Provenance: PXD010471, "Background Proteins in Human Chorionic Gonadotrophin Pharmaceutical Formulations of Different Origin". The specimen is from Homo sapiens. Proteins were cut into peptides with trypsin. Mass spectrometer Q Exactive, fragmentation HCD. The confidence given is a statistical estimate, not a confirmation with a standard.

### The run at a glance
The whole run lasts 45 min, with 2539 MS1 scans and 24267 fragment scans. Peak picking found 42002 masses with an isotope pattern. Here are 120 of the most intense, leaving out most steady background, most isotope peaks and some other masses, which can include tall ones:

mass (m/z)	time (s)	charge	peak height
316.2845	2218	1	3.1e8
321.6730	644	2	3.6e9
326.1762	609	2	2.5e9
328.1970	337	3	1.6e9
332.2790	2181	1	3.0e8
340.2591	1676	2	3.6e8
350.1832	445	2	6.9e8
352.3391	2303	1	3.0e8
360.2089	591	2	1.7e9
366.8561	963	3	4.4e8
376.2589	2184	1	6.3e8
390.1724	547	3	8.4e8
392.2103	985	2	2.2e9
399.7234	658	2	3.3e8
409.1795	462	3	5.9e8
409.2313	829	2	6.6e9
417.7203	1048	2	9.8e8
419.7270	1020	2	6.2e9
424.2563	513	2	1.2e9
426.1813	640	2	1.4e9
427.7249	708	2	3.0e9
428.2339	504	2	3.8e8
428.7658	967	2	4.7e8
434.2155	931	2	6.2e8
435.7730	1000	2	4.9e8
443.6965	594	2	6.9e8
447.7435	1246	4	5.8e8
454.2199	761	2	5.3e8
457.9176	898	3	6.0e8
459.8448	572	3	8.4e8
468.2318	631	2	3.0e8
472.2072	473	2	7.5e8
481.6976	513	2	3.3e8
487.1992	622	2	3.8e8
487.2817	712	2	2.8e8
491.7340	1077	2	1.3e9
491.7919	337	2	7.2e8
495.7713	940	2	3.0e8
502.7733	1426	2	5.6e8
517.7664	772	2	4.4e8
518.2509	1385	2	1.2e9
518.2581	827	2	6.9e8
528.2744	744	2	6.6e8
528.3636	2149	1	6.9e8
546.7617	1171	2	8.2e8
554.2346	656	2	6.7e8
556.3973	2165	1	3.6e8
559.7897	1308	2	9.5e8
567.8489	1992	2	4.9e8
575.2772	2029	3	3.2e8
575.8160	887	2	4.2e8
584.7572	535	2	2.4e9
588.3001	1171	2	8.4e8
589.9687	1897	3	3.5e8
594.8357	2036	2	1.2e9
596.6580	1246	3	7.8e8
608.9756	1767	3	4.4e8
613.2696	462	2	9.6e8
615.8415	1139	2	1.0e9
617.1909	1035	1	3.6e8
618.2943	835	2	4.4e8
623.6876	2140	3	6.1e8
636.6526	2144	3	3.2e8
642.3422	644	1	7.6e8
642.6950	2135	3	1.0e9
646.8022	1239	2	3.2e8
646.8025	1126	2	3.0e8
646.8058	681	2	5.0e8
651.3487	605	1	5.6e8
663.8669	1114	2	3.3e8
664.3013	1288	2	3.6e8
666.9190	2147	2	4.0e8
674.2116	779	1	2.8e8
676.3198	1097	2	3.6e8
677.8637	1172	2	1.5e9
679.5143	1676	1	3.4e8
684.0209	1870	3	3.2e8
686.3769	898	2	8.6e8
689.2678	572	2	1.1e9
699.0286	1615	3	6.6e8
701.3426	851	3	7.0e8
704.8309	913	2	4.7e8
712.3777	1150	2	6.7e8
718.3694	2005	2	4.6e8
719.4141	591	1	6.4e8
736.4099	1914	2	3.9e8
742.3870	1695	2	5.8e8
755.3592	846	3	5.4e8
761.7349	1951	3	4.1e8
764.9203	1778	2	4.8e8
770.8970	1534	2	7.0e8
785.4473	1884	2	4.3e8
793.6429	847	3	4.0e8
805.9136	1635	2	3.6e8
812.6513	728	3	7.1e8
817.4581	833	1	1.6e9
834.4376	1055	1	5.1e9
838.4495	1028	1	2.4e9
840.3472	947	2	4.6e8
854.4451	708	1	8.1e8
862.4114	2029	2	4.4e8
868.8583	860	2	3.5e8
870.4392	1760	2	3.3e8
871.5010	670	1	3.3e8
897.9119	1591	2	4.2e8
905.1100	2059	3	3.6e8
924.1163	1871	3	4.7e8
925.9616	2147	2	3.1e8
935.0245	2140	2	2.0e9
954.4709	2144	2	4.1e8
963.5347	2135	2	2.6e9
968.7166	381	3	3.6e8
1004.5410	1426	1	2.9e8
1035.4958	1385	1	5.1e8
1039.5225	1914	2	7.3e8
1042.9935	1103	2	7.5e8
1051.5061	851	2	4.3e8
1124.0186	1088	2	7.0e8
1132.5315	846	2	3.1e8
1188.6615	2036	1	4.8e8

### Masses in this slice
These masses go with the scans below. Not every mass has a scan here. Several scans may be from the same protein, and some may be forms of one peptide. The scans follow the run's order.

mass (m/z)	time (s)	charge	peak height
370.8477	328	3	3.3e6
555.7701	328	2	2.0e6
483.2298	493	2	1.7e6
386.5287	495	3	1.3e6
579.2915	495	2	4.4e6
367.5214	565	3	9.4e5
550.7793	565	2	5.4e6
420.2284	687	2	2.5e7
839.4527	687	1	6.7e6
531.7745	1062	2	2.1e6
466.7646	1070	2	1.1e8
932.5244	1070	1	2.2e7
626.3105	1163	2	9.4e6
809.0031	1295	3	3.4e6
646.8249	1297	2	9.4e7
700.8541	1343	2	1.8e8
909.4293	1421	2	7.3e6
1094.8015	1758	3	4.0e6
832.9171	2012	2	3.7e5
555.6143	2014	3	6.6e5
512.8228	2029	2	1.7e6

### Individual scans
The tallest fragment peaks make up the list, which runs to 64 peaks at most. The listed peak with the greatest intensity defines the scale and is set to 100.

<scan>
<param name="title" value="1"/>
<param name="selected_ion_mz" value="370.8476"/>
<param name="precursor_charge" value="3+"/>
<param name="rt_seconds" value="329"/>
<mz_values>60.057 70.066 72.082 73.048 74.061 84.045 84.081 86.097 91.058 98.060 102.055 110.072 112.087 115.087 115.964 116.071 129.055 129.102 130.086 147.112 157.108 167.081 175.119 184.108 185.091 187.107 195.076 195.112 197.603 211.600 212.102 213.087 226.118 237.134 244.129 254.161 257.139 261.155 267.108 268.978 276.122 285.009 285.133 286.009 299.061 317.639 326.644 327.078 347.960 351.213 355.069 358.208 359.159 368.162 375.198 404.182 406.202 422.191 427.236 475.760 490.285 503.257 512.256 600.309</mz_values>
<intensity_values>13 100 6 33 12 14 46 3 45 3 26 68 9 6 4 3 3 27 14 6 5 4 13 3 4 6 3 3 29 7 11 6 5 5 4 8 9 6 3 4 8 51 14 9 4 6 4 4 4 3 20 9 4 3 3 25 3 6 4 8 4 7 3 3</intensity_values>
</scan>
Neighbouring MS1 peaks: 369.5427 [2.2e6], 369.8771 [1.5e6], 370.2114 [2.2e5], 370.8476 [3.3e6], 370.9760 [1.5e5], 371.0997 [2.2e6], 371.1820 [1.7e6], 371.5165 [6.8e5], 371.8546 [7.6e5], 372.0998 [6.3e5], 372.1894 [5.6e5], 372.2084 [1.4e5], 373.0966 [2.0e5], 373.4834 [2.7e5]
First choice: HFHETTPNK, secure
Peak assignments: y1+ (147.112), y1++ (74.061), y2+ (261.155), y3+ (358.208), b2+ (285.133), b3+ (422.191), b3++ (211.600), b4++ (276.122), b5++ (326.644), y1-H2O+ (129.102), y1-NH3+ (130.086), y2-NH3+ (244.129), b3-H2O+ (404.182), b5-H2O++ (317.639), b6-H2O++ (368.162), a2+ (257.139), Imm-P (70.066), Imm-E-H2O (84.045), Imm-K-NH3 (84.081), Imm-E (102.055), Imm-H (110.072)

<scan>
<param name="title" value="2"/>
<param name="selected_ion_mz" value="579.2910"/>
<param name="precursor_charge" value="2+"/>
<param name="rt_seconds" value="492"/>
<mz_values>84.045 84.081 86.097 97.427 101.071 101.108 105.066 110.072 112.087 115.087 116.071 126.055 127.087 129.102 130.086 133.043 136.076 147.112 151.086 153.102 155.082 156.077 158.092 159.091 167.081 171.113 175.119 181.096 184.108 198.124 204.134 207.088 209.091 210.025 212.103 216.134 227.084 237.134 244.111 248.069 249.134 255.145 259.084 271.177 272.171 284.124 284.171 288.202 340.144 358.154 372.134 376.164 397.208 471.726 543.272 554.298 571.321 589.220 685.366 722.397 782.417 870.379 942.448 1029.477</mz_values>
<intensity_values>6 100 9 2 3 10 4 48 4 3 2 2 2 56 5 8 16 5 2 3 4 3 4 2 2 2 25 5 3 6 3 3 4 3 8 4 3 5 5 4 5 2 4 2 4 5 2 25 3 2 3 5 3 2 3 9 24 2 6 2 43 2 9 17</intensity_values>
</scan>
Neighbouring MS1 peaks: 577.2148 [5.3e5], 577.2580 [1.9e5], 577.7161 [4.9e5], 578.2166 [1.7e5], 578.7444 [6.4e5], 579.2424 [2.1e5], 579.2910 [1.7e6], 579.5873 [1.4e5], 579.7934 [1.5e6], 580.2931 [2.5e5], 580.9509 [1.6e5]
First choice: KSC[+57.0215]PNPGEIR, secure
Peak assignments: y1+ (175.119), y2+ (288.202), y5+ (571.321), y6+ (685.366), y7+ (782.417), y8+ (942.448), y8++ (471.726), y9+ (1029.477), b2+ (216.134), b3+ (376.164), b8+ (870.379), y1-NH3+ (158.092), y2-NH3+ (271.177), y5-NH3+ (554.298), b2-H2O+ (198.124), b3-H2O+ (358.154), a1+ (101.108), int(PGE) (284.124), int(C[+57.0215]PN) (372.134), int(PGEI) (397.208), Imm-E-H2O (84.045), Imm-K-NH3 (84.081), Imm-L/I (86.097), Imm-R-NH3 (112.087), Imm-C(cam) (133.043)

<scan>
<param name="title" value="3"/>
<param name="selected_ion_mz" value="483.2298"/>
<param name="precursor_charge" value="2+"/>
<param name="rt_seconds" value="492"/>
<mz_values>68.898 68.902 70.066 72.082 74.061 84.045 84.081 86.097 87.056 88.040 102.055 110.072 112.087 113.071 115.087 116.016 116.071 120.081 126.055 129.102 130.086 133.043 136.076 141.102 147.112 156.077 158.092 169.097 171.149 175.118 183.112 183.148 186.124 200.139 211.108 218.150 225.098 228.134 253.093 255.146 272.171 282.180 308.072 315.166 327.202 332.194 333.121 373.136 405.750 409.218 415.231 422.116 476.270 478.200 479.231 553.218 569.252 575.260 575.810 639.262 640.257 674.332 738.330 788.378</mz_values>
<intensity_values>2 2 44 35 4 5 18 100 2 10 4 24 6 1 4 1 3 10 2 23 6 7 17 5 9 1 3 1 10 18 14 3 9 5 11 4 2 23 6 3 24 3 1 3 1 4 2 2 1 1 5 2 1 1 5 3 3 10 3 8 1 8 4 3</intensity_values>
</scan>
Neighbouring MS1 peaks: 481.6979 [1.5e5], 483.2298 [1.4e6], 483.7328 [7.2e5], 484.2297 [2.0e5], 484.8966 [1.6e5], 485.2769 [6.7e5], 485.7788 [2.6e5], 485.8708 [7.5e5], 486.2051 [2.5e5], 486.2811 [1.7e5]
First choice: LNVC[+57.0215]M[+15.9949]NAK, secure
Peak assignments: y1+ (147.112), y2+ (218.150), y3+ (332.194), y4+ (479.231), y5+ (639.262), y6+ (738.330), b2+ (228.134), b3+ (327.202), y1-H2O+ (129.102), y1-NH3+ (130.086), y3-NH3+ (315.166), y4-CH4SO+ (415.231), y5-CH4SO+ (575.260), y6-CH4SO+ (674.332), y7-CH4SO+ (788.378), b2-NH3+ (211.108), a2+ (200.139), int(M[+15.9949]NA) (333.121), int(C[+57.0215]M[+15.9949]N) (422.116), Imm-V (72.082), Imm-K-NH3 (84.081), Imm-L/I (86.097), Imm-N (87.056), Imm-C(cam) (133.043)

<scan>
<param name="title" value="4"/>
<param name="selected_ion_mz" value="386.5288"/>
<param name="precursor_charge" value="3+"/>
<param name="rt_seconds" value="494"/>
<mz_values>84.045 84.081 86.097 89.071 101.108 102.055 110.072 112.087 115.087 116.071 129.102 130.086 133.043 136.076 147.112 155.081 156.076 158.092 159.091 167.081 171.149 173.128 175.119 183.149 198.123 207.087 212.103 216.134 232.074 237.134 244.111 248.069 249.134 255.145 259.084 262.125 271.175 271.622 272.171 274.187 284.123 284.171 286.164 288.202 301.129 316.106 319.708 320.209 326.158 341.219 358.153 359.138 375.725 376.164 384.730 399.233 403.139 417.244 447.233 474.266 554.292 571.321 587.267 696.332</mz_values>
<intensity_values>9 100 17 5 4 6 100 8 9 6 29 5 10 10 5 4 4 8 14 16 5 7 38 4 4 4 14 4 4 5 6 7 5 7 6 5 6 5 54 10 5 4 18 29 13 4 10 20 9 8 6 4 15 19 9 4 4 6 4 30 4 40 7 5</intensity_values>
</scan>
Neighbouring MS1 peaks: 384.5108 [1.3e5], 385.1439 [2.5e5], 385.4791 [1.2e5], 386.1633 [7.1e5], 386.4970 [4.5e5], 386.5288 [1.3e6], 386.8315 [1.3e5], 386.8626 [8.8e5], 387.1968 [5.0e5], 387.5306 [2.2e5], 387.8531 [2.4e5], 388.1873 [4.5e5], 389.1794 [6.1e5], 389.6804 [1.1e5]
The same neutral mass as scan 2, at another charge and at about the same time. Shared peaks include scan 2's b2+, b3+, y1+, y2+ and y5+.
First choice: KSC[+57.0215]PNPGEIR, secure
Peak assignments: y1+ (175.119), y2+ (288.202), y3+ (417.244), y4+ (474.266), y5+ (571.321), y5++ (286.164), b2+ (216.134), b3+ (376.164), y1-NH3+ (158.092), y2-NH3+ (271.175), y3-H2O+ (399.233), y5-NH3+ (554.292), b2-H2O+ (198.123), b3-H2O+ (358.153), b3-NH3+ (359.138), a1+ (101.108), int(PGE) (284.123), Imm-E-H2O (84.045), Imm-K-NH3 (84.081), Imm-L/I (86.097), Imm-E (102.055), Imm-R-NH3 (112.087), Imm-C(cam) (133.043)

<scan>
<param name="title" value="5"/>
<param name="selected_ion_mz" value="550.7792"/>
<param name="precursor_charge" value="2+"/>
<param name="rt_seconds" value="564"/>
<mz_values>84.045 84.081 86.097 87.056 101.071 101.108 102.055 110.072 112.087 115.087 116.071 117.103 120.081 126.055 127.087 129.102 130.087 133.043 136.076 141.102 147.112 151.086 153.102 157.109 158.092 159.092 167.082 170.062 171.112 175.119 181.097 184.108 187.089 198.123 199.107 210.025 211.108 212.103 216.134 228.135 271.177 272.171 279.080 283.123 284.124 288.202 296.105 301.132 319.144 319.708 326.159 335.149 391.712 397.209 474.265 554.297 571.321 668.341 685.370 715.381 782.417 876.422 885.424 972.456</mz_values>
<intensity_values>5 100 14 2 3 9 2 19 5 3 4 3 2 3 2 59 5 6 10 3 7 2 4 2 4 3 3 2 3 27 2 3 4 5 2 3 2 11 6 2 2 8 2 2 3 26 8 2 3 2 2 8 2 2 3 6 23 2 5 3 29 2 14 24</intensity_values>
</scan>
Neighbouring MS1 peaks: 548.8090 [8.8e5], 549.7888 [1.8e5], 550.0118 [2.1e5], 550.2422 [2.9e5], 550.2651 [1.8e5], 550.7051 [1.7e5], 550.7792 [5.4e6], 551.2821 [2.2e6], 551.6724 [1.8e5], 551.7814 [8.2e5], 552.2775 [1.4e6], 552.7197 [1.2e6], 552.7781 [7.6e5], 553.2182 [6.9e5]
Against scan 4, the neutral mass is about 57.02 Da lighter. The peaks in common include scan 4's b2+, y1+, y2+, y4+ and y5+. Moved by the same mass: scan 4's b3+ to 319.144.
First choice: KSCPNPGEIR, secure
Peak assignments: y1+ (175.119), y2+ (288.202), y4+ (474.265), y5+ (571.321), y7+ (782.417), y7++ (391.712), y8+ (885.424), y9+ (972.456), b2+ (216.134), b3+ (319.144), y1-H2O+ (157.109), y1-NH3+ (158.092), y2-NH3+ (271.177), y5-NH3+ (554.297), y6-NH3+ (668.341), b2-H2O+ (198.123), b2-NH3+ (199.107), b3-H2O+ (301.132), a1+ (101.108), int(PGE) (284.124), int(PGEI) (397.209), Imm-E-H2O (84.045), Imm-K-NH3 (84.081), Imm-L/I (86.097), Imm-N (87.056), Imm-E (102.055), Imm-R-NH3 (112.087)

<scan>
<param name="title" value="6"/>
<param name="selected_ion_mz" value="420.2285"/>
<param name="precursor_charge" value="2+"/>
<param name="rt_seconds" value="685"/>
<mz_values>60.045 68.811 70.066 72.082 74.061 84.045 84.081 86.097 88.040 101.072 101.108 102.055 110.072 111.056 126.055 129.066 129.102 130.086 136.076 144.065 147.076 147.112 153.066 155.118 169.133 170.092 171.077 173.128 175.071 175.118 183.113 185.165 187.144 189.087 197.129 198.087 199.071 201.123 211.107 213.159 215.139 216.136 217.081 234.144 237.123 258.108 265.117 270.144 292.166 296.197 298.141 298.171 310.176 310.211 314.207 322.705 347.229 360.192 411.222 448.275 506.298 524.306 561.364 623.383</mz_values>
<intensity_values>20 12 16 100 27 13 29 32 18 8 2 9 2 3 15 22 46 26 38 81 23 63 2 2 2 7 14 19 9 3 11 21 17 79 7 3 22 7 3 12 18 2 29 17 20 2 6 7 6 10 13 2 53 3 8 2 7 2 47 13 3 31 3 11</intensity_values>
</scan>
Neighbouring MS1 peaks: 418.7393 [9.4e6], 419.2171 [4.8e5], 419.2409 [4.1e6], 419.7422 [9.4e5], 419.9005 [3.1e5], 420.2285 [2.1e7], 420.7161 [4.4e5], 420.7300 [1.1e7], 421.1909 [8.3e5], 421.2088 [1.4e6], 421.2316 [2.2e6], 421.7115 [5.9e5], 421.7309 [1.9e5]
First choice: DTVITYK, secure
Peak assignments: y1+ (147.112), y2+ (310.176), y3+ (411.222), y4+ (524.306), b2+ (217.081), y1-H2O+ (129.102), y1-NH3+ (130.086), y2-H2O+ (292.166), y4-H2O+ (506.298), b2-H2O+ (199.071), b3-H2O+ (298.141), a1+ (88.040), a2+ (189.087), int(TV-CO) (173.128), int(TV-H2O) (183.113), int(VI-CO) (185.165), int(IT-CO) (187.144), int(IT-H2O) (197.129), int(TV) (201.123), int(VI) (213.159), int(IT) (215.139), int(TY-CO) (237.123), int(TY) (265.117), int(TVI-H2O) (296.197), int(TVI) (314.207), Imm-V (72.082), Imm-T (74.061), Imm-K-NH3 (84.081), Imm-L/I (86.097), Imm-K (101.108), Imm-Y (136.076)

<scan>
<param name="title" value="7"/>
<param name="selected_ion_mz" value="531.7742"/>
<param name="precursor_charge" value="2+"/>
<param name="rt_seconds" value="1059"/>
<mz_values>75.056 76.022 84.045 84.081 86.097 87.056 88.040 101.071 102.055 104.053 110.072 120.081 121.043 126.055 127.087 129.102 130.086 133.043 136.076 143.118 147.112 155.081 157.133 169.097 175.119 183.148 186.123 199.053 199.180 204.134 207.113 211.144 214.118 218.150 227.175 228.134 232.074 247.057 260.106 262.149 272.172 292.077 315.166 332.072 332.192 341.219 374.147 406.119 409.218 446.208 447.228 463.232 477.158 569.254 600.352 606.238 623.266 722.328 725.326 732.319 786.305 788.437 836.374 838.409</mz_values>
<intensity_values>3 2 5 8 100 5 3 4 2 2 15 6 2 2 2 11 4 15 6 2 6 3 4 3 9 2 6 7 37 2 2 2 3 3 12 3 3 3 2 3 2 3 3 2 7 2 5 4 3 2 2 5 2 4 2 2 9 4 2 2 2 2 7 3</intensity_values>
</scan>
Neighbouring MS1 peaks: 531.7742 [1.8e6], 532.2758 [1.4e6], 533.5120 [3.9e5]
Against scan 3, this peptide measures about 97.09 Da heavier. Shared peaks include scan 3's y1+, y2+ and y3+.
First choice: LLNVC[+57.0215]MNAK, secure
Peak assignments: y1+ (147.112), y2+ (218.150), y3+ (332.192), y4+ (463.232), y5+ (623.266), y6+ (722.328), y7+ (836.374), b2+ (227.175), b3+ (341.219), y1-H2O+ (129.102), y1-NH3+ (130.086), y3-NH3+ (315.166), y4-NH3+ (446.208), y5-NH3+ (606.238), a2+ (199.180), int(NV-CO) (186.123), int(NV) (214.118), int(LN) (228.134), int(VC[+57.0215]) (260.106), int(C[+57.0215]M) (292.077), int(NVC[+57.0215]) (374.147), int(C[+57.0215]MN) (406.119), int(C[+57.0215]MNA) (477.158), Imm-K-NH3 (84.081), Imm-L/I (86.097), Imm-N (87.056), Imm-M (104.053), Imm-C(cam) (133.043)

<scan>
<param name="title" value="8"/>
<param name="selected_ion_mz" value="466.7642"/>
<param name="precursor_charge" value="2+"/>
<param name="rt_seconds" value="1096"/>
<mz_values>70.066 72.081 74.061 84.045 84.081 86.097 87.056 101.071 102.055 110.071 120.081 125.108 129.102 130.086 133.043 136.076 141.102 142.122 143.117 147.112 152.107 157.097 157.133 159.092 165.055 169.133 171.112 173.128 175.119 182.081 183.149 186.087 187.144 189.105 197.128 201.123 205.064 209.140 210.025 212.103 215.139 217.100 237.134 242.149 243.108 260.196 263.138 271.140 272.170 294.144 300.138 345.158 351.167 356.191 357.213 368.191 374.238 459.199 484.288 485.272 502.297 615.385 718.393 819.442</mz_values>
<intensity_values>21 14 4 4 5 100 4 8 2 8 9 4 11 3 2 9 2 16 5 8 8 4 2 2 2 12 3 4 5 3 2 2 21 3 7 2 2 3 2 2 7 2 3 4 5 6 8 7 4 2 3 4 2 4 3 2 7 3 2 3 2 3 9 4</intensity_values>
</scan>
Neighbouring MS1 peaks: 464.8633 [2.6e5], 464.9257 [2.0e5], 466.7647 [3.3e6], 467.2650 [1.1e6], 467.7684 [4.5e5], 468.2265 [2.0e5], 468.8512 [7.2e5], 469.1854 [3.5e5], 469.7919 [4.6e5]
First choice: LTCLQNLK, secure
Peak assignments: y1+ (147.112), y2+ (260.196), y3+ (374.238), y4+ (502.297), y5+ (615.385), y6+ (718.393), y7+ (819.442), b2+ (215.139), y1-H2O+ (129.102), y1-NH3+ (130.086), y3-NH3+ (357.213), y4-H2O+ (484.288), y4-NH3+ (485.272), b2-H2O+ (197.128), b3-H2O+ (300.138), a2+ (187.144), int(CL-CO) (189.105), int(TC) (205.064), int(CL) (217.100), int(LQ) (242.149), int(QN) (243.108), int(CLQ) (345.158), int(LQN) (356.191), int(CLQN) (459.199), Imm-T (74.061), Imm-Q-NH3 (84.045), Imm-K-NH3 (84.081), Imm-L/I (86.097), Imm-N (87.056), Imm-Q (101.071)

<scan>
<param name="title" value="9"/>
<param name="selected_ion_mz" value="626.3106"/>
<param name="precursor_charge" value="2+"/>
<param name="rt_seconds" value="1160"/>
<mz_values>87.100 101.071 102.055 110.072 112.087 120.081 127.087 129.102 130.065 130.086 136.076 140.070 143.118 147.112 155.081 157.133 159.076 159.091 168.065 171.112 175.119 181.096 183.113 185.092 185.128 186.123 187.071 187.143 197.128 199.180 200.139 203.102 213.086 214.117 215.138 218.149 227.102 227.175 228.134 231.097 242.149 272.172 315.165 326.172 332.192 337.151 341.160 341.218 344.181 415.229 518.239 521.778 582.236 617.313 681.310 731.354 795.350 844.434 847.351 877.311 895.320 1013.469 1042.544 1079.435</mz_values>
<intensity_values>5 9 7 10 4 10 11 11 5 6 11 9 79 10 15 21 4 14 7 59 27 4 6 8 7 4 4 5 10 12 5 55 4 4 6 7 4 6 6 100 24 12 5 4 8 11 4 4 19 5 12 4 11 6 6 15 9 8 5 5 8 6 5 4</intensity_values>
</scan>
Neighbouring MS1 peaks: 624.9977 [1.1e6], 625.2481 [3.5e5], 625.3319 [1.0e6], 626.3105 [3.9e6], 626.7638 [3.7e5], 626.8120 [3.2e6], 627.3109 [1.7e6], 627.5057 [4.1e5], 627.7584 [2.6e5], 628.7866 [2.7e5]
Relative to scan 3, the neutral mass is about 286.16 Da heavier. The peaks in common include scan 3's y1+, y2+ and y3+.
First choice: TELLNVCM[+15.9949]NAK, secure
Peak assignments: y1+ (147.112), y2+ (218.149), y3+ (332.192), y5+ (582.236), y6+ (681.310), y6++ (341.160), y7+ (795.350), b2+ (231.097), b3+ (344.181), y1-H2O+ (129.102), y1-NH3+ (130.086), y2-H2O+ (200.139), y3-NH3+ (315.165), y4-CH4SO+ (415.229), y5-CH4SO+ (518.239), y8-CH4SO+ (844.434), b2-H2O+ (213.086), b3-H2O+ (326.172), a2+ (203.102), int(LLN) (341.218), Imm-E (102.055)

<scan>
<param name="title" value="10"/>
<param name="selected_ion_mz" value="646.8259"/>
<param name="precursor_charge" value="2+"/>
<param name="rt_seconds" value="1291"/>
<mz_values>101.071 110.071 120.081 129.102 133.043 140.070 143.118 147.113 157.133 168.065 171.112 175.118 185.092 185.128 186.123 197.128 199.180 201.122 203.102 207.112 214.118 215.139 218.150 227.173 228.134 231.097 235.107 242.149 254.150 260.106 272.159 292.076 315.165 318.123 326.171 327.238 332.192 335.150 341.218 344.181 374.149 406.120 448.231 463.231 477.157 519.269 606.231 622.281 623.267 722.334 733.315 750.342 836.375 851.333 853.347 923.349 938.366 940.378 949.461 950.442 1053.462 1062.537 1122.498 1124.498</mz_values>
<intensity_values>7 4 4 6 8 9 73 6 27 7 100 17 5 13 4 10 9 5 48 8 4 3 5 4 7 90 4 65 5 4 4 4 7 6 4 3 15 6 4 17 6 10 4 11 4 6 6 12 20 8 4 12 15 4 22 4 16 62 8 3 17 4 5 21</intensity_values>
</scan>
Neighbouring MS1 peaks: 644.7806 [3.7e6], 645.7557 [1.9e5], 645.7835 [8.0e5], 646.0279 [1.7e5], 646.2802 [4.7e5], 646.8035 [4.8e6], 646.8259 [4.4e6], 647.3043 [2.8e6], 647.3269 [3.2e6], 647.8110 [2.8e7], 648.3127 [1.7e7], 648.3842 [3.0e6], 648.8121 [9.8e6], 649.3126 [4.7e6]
Compared with scan 9, the neutral mass is about 41.03 Da heavier. Recurring here: scan 9's b2+, b3+, y1+, y2+ and y3+. Moved by the same mass: that scan's y5+ to 623.267, y6+ to 722.334, y7+ to 836.375.
First choice: TELLNVC[+57.0215]MNAK, secure
Peak assignments: y1+ (147.113), y2+ (218.150), y3+ (332.192), y4+ (463.231), y5+ (623.267), y6+ (722.334), y7+ (836.375), y8+ (949.461), y9+ (1062.537), b2+ (231.097), b3+ (344.181), y1-H2O+ (129.102), y2-NH3+ (201.122), y3-NH3+ (315.165), y5-NH3+ (606.231), b3-H2O+ (326.171), a2+ (203.102), int(LLN) (341.218), int(NVC[+57.0215]) (374.149), int(C[+57.0215]MN) (406.120), int(C[+57.0215]MNA) (477.157), Imm-C(cam) (133.043)

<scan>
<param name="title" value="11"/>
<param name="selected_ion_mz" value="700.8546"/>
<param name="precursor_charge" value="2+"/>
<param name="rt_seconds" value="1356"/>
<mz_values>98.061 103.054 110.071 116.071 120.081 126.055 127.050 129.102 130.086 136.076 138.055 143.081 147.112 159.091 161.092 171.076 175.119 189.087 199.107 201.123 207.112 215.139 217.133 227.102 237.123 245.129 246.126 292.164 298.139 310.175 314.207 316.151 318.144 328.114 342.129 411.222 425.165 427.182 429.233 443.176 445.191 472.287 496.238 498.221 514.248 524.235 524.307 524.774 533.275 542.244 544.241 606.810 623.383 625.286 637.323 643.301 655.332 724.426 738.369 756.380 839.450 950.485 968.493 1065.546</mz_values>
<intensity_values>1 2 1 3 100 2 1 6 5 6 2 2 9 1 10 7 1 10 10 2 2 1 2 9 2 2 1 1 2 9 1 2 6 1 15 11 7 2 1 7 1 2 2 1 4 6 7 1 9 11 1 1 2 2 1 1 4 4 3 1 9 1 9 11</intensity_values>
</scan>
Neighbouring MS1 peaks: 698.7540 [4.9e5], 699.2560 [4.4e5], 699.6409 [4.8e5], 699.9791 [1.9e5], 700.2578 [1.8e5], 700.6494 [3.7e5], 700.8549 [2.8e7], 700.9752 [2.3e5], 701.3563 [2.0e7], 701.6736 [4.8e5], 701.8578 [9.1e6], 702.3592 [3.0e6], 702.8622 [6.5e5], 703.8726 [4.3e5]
Relative to scan 6, this peptide measures about 561.25 Da heavier. The peaks in common include scan 6's y1+, y2+, y3+ and y4+.
First choice: TSFPEDTVITYK, secure
Peak assignments: y1+ (147.112), y2+ (310.175), y3+ (411.222), y4+ (524.307), y6+ (724.426), y7+ (839.450), y8+ (968.493), y9+ (1065.546), y9++ (533.275), y10++ (606.810), b2+ (189.087), y1-H2O+ (129.102), y1-NH3+ (130.086), y2-H2O+ (292.164), y8-H2O+ (950.485), b2-H2O+ (171.076), b3-H2O+ (318.144), b5-H2O+ (544.241), a2+ (161.092), int(PE-CO) (199.107), int(TV) (201.123), int(IT) (215.139), int(FP-CO) (217.133), int(PE) (227.102), int(FP) (245.129), int(DTV-H2O) (298.139), int(TVI) (314.207), int(DTV) (316.151), int(PED) (342.129), int(DTVI) (429.233), int(PEDT) (443.176), int(EDTV) (445.191), int(PEDTV) (542.244), int(PEDTVI) (655.332), Imm-F (120.081), Imm-Y (136.076)

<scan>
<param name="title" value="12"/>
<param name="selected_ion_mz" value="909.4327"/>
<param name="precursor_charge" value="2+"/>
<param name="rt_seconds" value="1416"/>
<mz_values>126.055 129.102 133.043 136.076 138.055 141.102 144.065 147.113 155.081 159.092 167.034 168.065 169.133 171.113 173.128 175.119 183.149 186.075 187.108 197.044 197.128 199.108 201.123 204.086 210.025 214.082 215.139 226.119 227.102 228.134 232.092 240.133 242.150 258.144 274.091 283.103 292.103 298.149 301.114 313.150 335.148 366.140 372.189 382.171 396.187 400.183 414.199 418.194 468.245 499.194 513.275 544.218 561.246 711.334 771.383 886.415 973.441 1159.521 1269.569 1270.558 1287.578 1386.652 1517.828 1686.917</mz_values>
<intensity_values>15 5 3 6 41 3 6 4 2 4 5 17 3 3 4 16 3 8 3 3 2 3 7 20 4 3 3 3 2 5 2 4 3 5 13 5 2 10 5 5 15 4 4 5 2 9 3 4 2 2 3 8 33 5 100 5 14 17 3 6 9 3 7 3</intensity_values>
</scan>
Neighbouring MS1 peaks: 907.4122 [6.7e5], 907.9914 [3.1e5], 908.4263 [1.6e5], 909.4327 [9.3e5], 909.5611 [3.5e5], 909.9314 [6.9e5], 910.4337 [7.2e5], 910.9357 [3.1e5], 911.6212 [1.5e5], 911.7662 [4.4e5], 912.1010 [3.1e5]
First choice: ISGSSVQWSDPLPEC[+57.0215]R, secure
Peak assignments: y1+ (175.119), y2+ (335.148), y4+ (561.246), y6+ (771.383), y7+ (886.415), y8+ (973.441), y9+ (1159.521), y10+ (1287.578), y11+ (1386.652), b2+ (201.123), b3+ (258.144), y4-NH3+ (544.218), y10-H2O+ (1269.569), y10-NH3+ (1270.558), b3-H2O+ (240.133), b5-H2O+ (414.199), a2+ (173.128), int(SV) (187.108), int(PE-CO) (199.108), int(SGS-H2O) (214.082), int(PE) (227.102), int(VQ) (228.134), int(SGS) (232.092), Imm-C(cam) (133.043), Imm-W (159.092)

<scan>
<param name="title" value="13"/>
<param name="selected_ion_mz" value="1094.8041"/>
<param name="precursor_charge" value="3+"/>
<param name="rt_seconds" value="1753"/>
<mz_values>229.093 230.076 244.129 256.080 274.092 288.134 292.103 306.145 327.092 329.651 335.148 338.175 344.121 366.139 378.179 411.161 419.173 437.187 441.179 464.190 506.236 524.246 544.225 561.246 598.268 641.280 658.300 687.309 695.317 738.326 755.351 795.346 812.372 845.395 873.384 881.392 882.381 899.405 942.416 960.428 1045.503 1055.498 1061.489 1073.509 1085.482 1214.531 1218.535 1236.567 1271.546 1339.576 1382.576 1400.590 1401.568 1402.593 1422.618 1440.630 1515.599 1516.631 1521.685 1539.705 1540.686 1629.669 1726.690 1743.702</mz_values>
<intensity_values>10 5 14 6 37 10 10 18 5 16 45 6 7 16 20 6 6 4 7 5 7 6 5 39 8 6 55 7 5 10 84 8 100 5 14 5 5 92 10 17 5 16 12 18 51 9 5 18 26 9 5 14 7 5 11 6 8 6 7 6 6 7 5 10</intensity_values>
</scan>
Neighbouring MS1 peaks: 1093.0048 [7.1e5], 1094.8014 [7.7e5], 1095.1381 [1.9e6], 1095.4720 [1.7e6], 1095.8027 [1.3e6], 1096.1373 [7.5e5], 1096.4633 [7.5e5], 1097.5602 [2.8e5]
First choice: FTMIGEHSIYC[+57.0215]TVNNDEGEWSGPPPEC[+57.0215]R, probable
Peak assignments: y2+ (335.148), y3+ (464.190), y4+ (561.246), y5+ (658.300), y5++ (329.651), y6+ (755.351), y6++ (378.179), y7+ (812.372), y8+ (899.405), y9+ (1085.482), y10+ (1214.531), y11+ (1271.546), y12+ (1400.590), y14+ (1629.669), y15+ (1743.702), b11+ (1339.576), b12+ (1440.630), b13+ (1539.705), y4-NH3+ (544.225), y6-NH3+ (738.326), y7-NH3+ (795.346), y8-H2O+ (881.392), y8-NH3+ (882.381), y12-H2O+ (1382.576), y15-NH3+ (1726.690), b12-H2O+ (1422.618), b13-H2O+ (1521.685), int(NN) (229.093), int(ND) (230.076), int(NND) (344.121), int(GEHS) (411.161), int(IYC[+57.0215]) (437.187)

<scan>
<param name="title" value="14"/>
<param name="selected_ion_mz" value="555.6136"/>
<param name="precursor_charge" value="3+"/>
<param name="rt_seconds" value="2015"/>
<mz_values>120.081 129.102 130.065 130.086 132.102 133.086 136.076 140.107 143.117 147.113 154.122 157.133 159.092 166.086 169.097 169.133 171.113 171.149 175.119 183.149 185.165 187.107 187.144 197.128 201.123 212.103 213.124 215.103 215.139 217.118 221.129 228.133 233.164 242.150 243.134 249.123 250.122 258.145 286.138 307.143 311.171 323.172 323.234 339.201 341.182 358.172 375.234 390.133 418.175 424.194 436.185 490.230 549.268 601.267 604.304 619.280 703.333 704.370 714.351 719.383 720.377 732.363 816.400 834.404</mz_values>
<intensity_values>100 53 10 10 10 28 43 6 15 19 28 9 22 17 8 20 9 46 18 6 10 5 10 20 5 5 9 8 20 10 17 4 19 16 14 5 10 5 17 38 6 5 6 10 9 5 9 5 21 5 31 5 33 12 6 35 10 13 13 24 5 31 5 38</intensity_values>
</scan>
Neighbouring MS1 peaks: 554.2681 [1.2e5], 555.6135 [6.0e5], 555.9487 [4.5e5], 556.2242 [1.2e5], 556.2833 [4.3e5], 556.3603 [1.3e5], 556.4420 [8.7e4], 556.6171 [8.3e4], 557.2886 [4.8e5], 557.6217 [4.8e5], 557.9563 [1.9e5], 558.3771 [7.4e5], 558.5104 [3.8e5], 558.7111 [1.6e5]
First choice: KTEMEIVDGLIEGCK, secure
Peak assignments: y1+ (147.113), y2+ (250.122), y3+ (307.143), y4+ (436.185), y5+ (549.268), y7+ (719.383), y8+ (834.404), b4+ (490.230), b5+ (619.280), b6+ (732.363), y1-H2O+ (129.102), y1-NH3+ (130.086), y4-H2O+ (418.175), y6-NH3++ (323.172), y8-H2O+ (816.400), b2-NH3+ (213.124), b3-H2O+ (341.182), b5-H2O+ (601.267), b6-H2O+ (714.351), b6-NH3++ (358.172), int(DGL) (286.138), int(EME) (390.133)

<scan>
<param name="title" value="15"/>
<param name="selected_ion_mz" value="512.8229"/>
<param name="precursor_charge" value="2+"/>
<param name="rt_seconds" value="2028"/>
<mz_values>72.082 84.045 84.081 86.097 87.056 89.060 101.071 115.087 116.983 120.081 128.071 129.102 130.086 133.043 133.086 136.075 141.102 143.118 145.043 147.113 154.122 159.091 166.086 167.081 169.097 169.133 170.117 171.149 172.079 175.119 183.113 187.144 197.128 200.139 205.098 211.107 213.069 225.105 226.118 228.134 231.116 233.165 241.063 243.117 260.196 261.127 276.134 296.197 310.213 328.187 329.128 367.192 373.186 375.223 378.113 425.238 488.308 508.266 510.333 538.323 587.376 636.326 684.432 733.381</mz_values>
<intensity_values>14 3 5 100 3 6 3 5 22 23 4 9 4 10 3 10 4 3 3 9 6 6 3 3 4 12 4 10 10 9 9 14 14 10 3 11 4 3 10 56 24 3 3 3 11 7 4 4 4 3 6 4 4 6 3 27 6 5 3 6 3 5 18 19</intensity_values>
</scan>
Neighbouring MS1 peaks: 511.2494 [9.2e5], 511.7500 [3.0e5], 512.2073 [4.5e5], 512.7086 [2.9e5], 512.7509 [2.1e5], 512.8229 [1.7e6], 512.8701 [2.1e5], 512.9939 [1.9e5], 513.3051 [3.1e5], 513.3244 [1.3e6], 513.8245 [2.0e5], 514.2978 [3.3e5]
First choice: INIPVLDIK, secure
Peak assignments: y1+ (147.113), y2+ (260.196), y3+ (375.223), y4+ (488.308), y5+ (587.376), y6+ (684.432), b2+ (228.134), y1-H2O+ (129.102), y1-NH3+ (130.086), b2-NH3+ (211.107), a2+ (200.139), int(IPV) (310.213), int(VLD) (328.187), int(PVLD) (425.238), int(PVLDI) (538.323), Imm-V (72.082), Imm-K-NH3 (84.081), Imm-L/I (86.097), Imm-N (87.056)

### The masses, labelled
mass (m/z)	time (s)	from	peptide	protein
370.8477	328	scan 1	HFHETTPNK	CD55
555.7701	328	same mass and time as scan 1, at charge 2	HFHETTPNK	CD55
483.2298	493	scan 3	LNVC[+57.0215]M[+15.9949]NAK	FOLR1 (or a close relative)
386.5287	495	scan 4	KSC[+57.0215]PNPGEIR	CD55
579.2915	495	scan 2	KSC[+57.0215]PNPGEIR	CD55
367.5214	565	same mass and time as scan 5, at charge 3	KSCPNPGEIR	CD55
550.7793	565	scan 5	KSCPNPGEIR	CD55
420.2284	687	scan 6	DTVITYK	CD55
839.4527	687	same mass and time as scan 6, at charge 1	DTVITYK	CD55
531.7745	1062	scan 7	LLNVC[+57.0215]MNAK	FOLR1 (or a close relative)
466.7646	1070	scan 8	LTCLQNLK	CD55
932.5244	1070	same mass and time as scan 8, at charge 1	LTCLQNLK	CD55
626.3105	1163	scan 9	TELLNVCM[+15.9949]NAK	FOLR1
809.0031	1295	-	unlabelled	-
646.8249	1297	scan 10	TELLNVC[+57.0215]MNAK	FOLR1
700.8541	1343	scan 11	TSFPEDTVITYK	CD55
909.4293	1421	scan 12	ISGSSVQWSDPLPEC[+57.0215]R	CD55
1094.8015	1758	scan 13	FTMIGEHSIYC[+57.0215]TVNNDEGEWSGPPPEC[+57.0215]R	CD55
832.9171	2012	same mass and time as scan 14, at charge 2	KTEMEIVDGLIEGCK	RECK
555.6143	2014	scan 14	KTEMEIVDGLIEGCK	RECK
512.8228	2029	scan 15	INIPVLDIK	RECK

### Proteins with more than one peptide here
- Scans 1, 2, 4, 5, 6, 8, 11, 12 and 13: 7 peptides of Complement decay-accelerating factor (CD55, P08174). These scans cover residues 53-64, 143-150, 161-170, 206-221, 257-284 and 339-347 of its 381 residues.
- Scans 3, 7, 9 and 10: 3 peptides of Folate receptor alpha (FOLR1, P15328). These scans cover residues 31-41 of its 257 residues. 2 of the peptides could also come from a close relative.
- Scans 14 and 15: 2 peptides of Reversion-inducing cysteine-rich protein with Kazal motifs (RECK, O95980). These scans cover residues 237-251 and 395-403 of its 971 residues.